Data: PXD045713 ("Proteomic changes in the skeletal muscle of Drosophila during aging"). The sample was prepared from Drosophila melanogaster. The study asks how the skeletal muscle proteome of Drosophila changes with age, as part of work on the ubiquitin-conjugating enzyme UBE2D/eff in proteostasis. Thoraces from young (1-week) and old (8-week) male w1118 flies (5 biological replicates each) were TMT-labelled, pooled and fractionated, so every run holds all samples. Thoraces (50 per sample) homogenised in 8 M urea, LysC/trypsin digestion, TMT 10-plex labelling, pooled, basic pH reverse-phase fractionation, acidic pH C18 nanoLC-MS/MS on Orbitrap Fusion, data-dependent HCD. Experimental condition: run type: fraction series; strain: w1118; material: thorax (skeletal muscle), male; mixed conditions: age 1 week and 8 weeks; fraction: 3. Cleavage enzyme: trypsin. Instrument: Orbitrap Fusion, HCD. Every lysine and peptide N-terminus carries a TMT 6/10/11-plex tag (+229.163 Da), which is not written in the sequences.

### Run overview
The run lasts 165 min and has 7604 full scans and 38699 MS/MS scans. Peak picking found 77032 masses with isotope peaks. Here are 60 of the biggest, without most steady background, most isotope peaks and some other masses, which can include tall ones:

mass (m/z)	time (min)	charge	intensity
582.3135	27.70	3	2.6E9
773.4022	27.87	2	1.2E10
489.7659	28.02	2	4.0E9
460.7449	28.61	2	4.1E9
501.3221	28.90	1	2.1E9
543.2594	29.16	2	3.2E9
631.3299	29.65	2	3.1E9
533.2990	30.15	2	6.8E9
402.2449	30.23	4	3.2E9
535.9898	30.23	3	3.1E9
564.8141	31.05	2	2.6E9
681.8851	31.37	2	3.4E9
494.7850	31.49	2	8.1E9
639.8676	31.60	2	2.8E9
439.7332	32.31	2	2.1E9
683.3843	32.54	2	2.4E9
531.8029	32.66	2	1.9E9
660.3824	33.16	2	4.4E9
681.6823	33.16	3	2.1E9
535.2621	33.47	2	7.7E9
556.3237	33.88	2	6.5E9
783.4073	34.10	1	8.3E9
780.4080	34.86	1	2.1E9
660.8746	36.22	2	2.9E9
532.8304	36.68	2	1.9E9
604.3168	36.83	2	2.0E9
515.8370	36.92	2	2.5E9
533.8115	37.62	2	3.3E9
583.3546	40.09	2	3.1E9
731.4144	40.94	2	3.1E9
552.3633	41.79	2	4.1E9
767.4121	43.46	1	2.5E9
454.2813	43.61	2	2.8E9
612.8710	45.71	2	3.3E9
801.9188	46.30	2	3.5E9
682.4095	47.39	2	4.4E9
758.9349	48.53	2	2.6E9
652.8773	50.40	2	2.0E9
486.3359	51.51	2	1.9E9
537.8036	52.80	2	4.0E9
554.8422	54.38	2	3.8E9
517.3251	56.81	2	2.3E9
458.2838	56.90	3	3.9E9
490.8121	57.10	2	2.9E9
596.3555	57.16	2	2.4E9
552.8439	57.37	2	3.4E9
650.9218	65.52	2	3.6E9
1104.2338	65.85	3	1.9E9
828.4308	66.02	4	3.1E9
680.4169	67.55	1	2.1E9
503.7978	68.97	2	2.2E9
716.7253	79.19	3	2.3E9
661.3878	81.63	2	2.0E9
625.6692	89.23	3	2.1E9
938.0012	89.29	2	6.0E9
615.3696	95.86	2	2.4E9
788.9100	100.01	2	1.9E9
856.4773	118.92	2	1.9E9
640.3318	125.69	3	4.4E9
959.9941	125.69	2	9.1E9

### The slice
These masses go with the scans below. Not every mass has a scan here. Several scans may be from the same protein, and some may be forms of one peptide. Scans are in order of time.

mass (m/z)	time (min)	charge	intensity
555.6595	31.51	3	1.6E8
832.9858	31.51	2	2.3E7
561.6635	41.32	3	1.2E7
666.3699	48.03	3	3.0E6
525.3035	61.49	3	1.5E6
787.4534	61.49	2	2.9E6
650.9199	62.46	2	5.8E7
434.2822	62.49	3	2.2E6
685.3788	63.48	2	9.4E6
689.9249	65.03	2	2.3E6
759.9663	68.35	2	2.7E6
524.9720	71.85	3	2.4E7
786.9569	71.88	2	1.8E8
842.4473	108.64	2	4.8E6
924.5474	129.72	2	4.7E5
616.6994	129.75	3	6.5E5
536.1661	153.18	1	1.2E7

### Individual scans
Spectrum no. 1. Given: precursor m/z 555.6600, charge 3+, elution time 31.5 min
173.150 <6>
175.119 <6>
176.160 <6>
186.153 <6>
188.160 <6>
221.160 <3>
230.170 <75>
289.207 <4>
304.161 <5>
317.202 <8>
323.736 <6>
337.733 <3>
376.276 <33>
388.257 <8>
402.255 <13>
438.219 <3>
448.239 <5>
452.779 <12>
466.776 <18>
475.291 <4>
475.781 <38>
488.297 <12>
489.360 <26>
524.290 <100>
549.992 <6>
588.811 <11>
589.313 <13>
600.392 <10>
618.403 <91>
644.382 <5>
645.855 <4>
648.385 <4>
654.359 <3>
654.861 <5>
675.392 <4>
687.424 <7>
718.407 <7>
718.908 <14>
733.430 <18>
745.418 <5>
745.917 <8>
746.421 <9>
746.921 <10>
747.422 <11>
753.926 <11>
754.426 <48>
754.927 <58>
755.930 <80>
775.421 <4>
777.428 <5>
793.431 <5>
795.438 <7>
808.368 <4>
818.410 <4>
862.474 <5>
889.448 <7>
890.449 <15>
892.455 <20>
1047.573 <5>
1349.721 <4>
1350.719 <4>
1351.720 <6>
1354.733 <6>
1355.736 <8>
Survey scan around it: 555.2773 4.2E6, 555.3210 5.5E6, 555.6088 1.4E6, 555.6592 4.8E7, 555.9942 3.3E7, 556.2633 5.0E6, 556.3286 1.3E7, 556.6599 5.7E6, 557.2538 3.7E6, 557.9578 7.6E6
Best candidate: SKEEDELK
Probability: 99%
Next best: none
Explained peaks:
230.170 cleaved tag
289.207 a1
317.202 b1
337.733 b2++
376.276 y1
402.255 b3++
466.776 b4++
489.360 y2
524.290 b5++
588.811 b6++
589.313 b6++ isotope
600.392 y3-H2O
618.403 y3
733.430 y4
862.474 y5
1047.573 b5

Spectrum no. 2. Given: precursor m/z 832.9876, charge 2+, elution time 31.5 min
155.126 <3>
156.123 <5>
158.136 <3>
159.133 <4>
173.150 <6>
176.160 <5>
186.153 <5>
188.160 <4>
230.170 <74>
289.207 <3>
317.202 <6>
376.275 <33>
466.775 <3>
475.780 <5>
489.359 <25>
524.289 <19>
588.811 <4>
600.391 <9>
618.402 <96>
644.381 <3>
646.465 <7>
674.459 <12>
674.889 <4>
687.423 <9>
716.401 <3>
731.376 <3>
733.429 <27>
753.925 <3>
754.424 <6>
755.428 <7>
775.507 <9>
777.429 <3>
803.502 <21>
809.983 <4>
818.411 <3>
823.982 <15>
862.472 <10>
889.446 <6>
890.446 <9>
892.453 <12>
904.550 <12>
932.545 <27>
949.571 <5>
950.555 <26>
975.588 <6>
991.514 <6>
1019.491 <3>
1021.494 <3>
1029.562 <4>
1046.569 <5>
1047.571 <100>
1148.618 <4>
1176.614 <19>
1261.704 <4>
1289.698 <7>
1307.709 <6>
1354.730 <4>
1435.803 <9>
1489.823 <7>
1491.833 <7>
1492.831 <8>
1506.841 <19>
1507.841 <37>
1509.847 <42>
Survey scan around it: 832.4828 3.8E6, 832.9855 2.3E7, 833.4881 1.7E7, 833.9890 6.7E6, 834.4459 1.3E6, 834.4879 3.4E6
Same neutral mass as scan 1, in a different charge state and at about the same time. The peaks in common include that scan's b5, b5++, b6++, y1, y2, y3, y4 and y5.
Best candidate: SKEEDELK
Probability: 99%
Next best: none
Explained peaks:
230.170 cleaved tag
289.207 a1
317.202 b1
376.275 y1
466.775 b4++
489.359 y2
524.289 b5++
588.811 b6++
600.391 y3-H2O
618.402 y3
646.465 a2
674.459 b2
674.889 y7++
716.401 y4-NH3
731.376 internal KEED
733.429 y4
775.507 a3
803.502 b3
823.982 p-H2O++
862.472 y5
904.550 a4
932.545 b4
991.514 y6
1029.562 b5-H2O
1047.571 b5
1148.618 a6
1176.614 b6
1261.704 a7
1289.698 b7

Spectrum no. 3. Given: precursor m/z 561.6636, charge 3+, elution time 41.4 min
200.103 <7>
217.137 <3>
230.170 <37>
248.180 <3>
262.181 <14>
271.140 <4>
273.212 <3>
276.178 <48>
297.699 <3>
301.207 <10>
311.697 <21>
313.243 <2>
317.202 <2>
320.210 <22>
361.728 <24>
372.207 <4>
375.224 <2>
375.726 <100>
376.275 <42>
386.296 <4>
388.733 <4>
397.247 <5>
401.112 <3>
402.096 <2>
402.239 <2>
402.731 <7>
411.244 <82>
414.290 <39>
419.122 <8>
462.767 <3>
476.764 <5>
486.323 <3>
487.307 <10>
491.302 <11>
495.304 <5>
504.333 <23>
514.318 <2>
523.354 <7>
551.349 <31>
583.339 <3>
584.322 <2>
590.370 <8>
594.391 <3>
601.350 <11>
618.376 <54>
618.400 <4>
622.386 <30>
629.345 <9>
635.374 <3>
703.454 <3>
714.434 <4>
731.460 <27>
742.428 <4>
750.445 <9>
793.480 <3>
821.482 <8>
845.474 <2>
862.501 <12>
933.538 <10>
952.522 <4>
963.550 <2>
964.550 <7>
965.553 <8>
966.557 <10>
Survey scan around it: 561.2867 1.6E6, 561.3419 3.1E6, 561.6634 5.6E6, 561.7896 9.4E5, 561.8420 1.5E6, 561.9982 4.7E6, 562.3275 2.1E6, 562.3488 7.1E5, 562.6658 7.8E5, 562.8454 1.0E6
Best candidate: ALHAQAMINQK
Probability: 99%
Next best: none
Explained peaks:
200.103 internal AQ
230.170 cleaved tag
271.140 internal AQA
273.212 a1
276.178 b3++
301.207 b1
311.697 b4++
375.726 b5++
376.275 y1
386.296 a2
402.239 b6-H2O++
402.731 b6-NH3++
411.244 b6++
414.290 b2
476.764 b7++
486.323 y2-H2O
487.307 y2-NH3
504.333 y2
523.354 a3
551.349 b3
594.391 a4
601.350 y3-NH3
618.376 y3
622.386 b4
714.434 y4-NH3
731.460 y4
750.445 b5
821.482 b6
845.474 y5-NH3
862.501 y5
933.538 y6
952.522 b7

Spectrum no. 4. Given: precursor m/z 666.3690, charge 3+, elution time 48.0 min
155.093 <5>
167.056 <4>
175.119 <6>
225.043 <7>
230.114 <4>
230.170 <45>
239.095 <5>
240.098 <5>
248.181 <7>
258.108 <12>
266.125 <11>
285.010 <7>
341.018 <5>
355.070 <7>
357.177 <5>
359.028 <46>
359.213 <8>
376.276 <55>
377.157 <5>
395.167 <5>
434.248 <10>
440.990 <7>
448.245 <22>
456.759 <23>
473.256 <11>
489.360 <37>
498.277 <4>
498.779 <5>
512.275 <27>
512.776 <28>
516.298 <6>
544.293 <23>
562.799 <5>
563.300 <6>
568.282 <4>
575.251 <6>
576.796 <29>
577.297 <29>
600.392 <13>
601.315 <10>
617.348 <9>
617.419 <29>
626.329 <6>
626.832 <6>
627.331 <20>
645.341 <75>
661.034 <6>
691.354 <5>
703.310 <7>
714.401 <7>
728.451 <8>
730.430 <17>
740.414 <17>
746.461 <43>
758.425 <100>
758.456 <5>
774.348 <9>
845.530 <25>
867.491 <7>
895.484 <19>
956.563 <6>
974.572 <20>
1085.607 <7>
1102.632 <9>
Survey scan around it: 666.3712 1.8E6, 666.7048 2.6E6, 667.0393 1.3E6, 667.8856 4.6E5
Best candidate: ENATLHQEVEQLK
Probability: 90%
Next best: none
Explained peaks:
230.114 internal QE-CO
230.170 cleaved tag
240.098 internal QE-H2O
258.108 internal QE
266.125 internal HQ
357.177 internal QEV
359.213 b1
376.276 y1
377.157 internal HQE-H2O
395.167 internal HQE
448.245 b6++
473.256 b2
489.360 y2
512.275 b7++
512.776 b7++ isotope
516.298 a3
544.293 b3
568.282 b8-NH3++
576.796 b8++
577.297 b8++ isotope
600.392 y3-NH3
617.348 a4
617.419 y3
626.329 b9++
626.832 b9++ isotope
627.331 b4-H2O
645.341 b4
728.451 y4-H2O
730.430 a5
740.414 b5-H2O
746.461 y4
758.425 b5
845.530 y5
867.491 a6
895.484 b6
956.563 y6-H2O
974.572 y6
1085.607 y7-NH3
1102.632 y7

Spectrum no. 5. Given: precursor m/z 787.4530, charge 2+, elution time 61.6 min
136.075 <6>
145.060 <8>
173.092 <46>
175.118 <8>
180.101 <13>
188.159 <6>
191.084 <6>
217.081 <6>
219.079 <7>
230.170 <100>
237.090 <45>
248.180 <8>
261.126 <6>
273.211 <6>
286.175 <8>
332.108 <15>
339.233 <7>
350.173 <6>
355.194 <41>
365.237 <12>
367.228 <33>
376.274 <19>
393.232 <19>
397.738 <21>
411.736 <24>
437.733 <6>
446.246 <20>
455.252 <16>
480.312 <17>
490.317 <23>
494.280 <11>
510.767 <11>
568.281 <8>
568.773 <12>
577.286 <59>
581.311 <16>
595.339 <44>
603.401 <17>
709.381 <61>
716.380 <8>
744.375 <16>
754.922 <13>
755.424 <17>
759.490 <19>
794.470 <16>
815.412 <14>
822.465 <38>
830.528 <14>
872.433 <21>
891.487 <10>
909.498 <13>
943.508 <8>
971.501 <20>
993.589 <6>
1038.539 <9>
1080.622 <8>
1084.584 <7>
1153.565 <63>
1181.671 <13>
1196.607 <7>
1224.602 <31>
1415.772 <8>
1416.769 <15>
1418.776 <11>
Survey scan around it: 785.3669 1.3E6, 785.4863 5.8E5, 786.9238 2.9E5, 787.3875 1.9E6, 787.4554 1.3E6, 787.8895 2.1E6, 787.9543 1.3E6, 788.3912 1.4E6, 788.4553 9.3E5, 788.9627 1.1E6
Best candidate: YTSYAGVINK
Probability: 99%
Next best: none
Explained peaks:
136.075 imm Y
230.170 cleaved tag
365.237 a1
376.274 y1
393.232 b1
490.317 y2
494.280 b2
581.311 b3
603.401 y3
716.380 a4
744.375 b4
759.490 y5
815.412 b5
830.528 y6
872.433 b6
943.508 a7
971.501 b7
993.589 y7
1080.622 y8
1084.584 b8
1181.671 y9

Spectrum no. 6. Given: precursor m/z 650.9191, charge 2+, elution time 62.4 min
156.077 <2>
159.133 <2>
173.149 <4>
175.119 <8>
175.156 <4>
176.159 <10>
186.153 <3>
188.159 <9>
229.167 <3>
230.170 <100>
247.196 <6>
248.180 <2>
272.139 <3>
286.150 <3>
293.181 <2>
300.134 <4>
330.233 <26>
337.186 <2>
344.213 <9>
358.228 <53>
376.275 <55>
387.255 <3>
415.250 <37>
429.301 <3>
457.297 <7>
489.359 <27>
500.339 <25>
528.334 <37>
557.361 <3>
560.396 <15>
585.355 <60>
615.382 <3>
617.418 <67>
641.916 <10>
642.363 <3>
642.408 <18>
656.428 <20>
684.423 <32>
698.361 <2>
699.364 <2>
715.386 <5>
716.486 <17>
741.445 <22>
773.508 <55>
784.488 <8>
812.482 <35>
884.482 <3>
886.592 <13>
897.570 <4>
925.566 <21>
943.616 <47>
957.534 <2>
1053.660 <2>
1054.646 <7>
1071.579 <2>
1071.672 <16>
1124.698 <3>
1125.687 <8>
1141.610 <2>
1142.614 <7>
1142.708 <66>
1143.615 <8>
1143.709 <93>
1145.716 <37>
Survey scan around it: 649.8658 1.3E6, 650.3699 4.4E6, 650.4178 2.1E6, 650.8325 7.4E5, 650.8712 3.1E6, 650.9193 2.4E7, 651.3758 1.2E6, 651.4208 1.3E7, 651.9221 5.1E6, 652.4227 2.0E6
Best candidate: QGLGVGALK
Probability: 99%
Next best: none
Explained peaks:
230.170 cleaved tag
330.233 a1
358.228 b1
376.275 y1
387.255 y6++
415.250 b2
489.359 y2
500.339 a3
528.334 b3
557.361 a4
560.396 y3
585.355 b4
617.418 y4
641.916 p-H2O++
642.408 p-NH3++
656.428 a5
684.423 b5
716.486 y5
741.445 b6
773.508 y6
784.488 a7
812.482 b7
886.592 y7
897.570 a8
925.566 b8
943.616 y8

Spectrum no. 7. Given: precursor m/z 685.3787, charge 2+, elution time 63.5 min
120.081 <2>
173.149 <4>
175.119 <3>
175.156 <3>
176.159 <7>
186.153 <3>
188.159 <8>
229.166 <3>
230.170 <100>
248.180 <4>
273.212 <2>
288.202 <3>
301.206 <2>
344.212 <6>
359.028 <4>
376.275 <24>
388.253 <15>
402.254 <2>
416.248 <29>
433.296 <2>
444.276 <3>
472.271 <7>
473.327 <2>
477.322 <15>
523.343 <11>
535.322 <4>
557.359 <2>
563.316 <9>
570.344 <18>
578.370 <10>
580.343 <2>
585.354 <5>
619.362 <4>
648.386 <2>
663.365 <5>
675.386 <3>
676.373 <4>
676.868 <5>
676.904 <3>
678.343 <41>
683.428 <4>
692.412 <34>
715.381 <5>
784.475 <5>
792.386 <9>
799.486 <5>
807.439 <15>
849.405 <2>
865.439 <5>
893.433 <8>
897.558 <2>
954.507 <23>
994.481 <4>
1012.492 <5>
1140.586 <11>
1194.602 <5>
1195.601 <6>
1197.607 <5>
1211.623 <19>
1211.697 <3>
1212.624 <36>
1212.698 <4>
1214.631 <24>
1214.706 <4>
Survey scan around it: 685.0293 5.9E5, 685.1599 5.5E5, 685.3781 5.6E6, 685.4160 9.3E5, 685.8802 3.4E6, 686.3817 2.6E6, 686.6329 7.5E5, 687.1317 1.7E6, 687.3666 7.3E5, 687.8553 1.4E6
Best candidate: WFDNTTK
Probability: 99%
Next best: none
Explained peaks:
120.081 imm F
230.170 cleaved tag
376.275 y1
388.253 a1
416.248 b1
477.322 y2
535.322 a2
563.316 b2
578.370 y3
675.386 y4-NH3
676.373 p-H2O++
676.868 p-NH3++
678.343 b3
692.412 y4
792.386 b4
807.439 y5
865.439 a5
893.433 b5
954.507 y6
994.481 b6

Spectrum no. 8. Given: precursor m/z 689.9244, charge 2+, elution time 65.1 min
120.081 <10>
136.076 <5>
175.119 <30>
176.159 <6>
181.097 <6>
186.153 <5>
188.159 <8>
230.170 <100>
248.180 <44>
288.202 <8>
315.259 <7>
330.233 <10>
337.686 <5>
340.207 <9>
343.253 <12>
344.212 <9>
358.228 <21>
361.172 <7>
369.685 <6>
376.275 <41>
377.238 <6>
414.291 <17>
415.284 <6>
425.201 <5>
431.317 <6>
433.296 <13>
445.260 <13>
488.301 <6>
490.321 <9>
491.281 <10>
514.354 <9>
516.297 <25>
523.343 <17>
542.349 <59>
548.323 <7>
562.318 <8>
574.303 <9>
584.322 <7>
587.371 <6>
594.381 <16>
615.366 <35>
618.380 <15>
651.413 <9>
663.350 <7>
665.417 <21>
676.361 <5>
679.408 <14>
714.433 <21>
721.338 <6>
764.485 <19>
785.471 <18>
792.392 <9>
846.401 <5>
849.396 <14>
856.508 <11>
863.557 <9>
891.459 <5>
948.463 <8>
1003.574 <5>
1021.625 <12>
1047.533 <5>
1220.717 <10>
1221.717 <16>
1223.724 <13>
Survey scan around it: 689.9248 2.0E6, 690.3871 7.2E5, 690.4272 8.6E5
Best candidate: QSAVVAAFK
Probability: 99%
Next best: none
Explained peaks:
120.081 imm F
230.170 cleaved tag
330.233 a1
358.228 b1
376.275 y1
445.260 b2
488.301 a3
516.297 b3
523.343 y2
587.371 a4
594.381 y3
615.366 b4
665.417 y4
714.433 b5
764.485 y5
785.471 b6
856.508 b7
863.557 y6
1003.574 b8
1021.625 y8

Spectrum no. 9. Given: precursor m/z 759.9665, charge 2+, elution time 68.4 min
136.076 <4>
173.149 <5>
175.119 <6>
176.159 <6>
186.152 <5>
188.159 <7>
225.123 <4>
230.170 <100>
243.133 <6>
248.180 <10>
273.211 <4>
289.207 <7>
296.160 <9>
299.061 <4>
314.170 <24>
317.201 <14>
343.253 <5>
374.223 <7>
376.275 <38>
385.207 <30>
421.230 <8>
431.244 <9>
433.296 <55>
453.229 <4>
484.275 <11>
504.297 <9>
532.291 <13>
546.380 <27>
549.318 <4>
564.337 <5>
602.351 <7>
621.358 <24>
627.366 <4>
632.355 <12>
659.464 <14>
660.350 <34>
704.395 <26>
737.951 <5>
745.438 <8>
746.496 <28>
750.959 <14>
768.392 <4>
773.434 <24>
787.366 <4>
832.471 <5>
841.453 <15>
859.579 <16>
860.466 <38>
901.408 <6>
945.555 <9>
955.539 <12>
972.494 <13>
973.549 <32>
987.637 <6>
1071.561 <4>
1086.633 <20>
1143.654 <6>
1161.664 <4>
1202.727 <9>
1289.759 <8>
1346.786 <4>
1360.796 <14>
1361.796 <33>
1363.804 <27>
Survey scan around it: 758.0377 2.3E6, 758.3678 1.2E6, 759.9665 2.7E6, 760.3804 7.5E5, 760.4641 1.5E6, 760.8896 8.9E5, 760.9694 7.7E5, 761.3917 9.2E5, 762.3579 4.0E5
Best candidate: SGGTQLSLIGK
Probability: 99%
Next best: none
Explained peaks:
230.170 cleaved tag
289.207 a1
317.201 b1
374.223 b2
376.275 y1
431.244 b3
433.296 y2
504.297 a4
532.291 b4
546.380 y3
632.355 a5
659.464 y4
660.350 b5
745.438 a6
746.496 y5
750.959 p-H2O++
773.434 b6
832.471 a7
859.579 y6
860.466 b7
945.555 a8
955.539 b8-H2O
973.549 b8
987.637 y7
1086.633 b9
1143.654 b10
1202.727 y10

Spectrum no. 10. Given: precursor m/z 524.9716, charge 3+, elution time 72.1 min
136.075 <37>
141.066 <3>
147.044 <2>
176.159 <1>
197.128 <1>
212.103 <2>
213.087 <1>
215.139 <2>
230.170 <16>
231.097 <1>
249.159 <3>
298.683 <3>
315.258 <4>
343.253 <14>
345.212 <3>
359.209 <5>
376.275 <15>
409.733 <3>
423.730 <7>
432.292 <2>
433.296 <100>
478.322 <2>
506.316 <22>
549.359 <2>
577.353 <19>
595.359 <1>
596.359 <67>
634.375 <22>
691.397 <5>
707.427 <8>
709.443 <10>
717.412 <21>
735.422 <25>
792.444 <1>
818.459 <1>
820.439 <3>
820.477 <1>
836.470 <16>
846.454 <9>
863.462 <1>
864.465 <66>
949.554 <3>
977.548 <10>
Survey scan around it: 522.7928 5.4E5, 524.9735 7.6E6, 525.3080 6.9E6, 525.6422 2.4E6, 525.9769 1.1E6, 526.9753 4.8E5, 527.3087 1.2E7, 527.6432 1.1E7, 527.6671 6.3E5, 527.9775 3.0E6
Best candidate: LYAGTELYGK
Probability: 99%
Next best: none
Explained peaks:
136.075 imm Y
213.087 internal TE-H2O
230.170 cleaved tag
231.097 internal TE
298.683 y3++
315.258 a1
343.253 b1
376.275 y1
433.296 y2
478.322 a2
506.316 b2
549.359 a3
577.353 b3
596.359 y3
634.375 b4
707.427 a5
709.443 y4
717.412 b5-H2O
735.422 b5
820.477 y5-H2O
836.470 a6
846.454 b6-H2O
864.465 b6
949.554 a7
977.548 b7

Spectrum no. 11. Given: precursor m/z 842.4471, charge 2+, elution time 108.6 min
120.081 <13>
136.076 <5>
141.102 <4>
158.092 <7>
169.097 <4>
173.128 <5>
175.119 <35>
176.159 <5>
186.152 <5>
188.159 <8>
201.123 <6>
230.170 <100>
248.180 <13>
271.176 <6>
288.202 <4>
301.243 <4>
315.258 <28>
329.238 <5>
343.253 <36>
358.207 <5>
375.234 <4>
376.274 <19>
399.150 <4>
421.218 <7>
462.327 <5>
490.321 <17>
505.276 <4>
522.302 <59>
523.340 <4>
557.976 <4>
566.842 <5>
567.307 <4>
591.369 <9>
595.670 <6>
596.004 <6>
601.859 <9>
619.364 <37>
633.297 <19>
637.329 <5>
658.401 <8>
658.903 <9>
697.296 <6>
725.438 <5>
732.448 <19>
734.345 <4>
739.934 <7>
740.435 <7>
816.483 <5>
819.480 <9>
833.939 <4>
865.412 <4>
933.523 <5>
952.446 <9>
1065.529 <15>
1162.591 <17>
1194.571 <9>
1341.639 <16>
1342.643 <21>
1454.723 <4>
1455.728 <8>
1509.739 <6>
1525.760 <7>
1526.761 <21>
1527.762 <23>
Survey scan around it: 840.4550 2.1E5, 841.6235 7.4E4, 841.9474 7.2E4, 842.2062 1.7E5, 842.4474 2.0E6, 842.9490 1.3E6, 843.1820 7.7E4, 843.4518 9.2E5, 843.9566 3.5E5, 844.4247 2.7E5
Best candidate: LFELSNNDFSLR
Probability: 99%
Next best: none
Explained peaks:
120.081 imm F
158.092 y1-NH3
173.128 internal LS-CO
175.119 y1
201.123 internal LS
230.170 cleaved tag
271.176 y2-NH3
288.202 y2
315.258 a1
343.253 b1
358.207 y3-NH3
375.234 y3
462.327 a2
490.321 b2
505.276 y4-NH3
522.302 y4
591.369 a3
619.364 b3
637.329 y5
732.448 b4
734.345 y6-NH3
819.480 b5
833.939 p-NH3++
865.412 y7
933.523 b6
952.446 y8
1065.529 y9
1162.591 b8
1194.571 y10
1341.639 y11
1342.643 y11 isotope

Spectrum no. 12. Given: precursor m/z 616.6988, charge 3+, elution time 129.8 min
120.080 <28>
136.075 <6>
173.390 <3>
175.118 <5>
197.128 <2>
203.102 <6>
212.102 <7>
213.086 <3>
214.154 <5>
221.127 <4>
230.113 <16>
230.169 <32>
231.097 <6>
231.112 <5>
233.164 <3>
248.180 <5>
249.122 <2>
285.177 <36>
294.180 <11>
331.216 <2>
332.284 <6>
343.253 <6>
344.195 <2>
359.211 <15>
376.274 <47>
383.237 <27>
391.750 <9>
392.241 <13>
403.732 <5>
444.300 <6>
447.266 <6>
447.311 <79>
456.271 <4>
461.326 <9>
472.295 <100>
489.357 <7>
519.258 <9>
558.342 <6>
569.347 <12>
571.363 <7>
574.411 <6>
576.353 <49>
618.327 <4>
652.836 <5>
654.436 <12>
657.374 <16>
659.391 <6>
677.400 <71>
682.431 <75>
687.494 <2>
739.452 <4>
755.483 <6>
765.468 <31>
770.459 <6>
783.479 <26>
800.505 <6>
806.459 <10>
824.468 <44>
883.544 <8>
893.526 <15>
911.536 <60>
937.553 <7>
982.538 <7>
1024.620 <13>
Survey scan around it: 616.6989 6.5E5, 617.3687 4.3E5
Best candidate: ELPLTQLFTEAK
Probability: 99%
Next best: none
Explained peaks:
120.080 imm F
203.102 internal TE-CO
212.102 internal TQ-H2O
213.086 internal TE-H2O
221.127 internal FT-CO
230.113 internal TQ
230.169 cleaved tag
231.097 internal TE
231.112 internal FT-H2O
249.122 internal FT
331.216 a1
359.211 b1
376.274 y1
403.732 y5-H2O++
444.300 a2
447.311 y2
472.295 b2
558.342 y3-H2O
569.347 b3
576.353 y3
654.436 a4
659.391 y4-H2O
677.400 y4
682.431 b4
755.483 a5
765.468 b5-H2O
783.479 b5
806.459 y5-H2O
824.468 y5
883.544 a6
893.526 b6-H2O
911.536 b6
937.553 y6
1024.620 b7

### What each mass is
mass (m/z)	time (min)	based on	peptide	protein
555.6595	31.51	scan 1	SKEEDELK	up
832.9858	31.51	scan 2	SKEEDELK	up
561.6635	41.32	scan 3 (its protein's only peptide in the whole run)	ALHAQAMINQK	cmb (rests on one peptide)
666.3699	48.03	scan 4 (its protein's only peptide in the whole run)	ENATLHQEVEQLK	Pdp1 (rests on one peptide)
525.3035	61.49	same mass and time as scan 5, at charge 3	YTSYAGVINK	Phgdh
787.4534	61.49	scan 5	YTSYAGVINK	Phgdh
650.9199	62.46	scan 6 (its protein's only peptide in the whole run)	QGLGVGALK	Rtn4ip1 (rests on one peptide)
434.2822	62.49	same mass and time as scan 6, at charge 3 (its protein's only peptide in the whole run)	QGLGVGALK	Rtn4ip1 (rests on one peptide)
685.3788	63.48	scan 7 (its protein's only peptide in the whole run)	WFDNTTK	Pak (rests on one peptide)
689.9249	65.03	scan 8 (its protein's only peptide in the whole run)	QSAVVAAFK	alpha-Man-Ib (rests on one peptide)
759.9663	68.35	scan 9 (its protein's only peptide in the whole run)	SGGTQLSLIGK	PlexB (rests on one peptide)
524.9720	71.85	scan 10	LYAGTELYGK	Phgdh
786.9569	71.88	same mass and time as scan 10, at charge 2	LYAGTELYGK	Phgdh
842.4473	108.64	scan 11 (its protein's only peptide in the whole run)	LFELSNNDFSLR	PIG-T (rests on one peptide)
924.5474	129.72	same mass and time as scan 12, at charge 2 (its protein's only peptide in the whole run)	ELPLTQLFTEAK	VhaAC45RP (rests on one peptide)
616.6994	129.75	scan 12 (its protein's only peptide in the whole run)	ELPLTQLFTEAK	VhaAC45RP (rests on one peptide)
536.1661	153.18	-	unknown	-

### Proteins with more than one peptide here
- Scans 5 and 10: 2 peptides of GH03305p (Phgdh, Q9VKI8). These scans cover residues 137-146 and 316-325 of its 332 residues.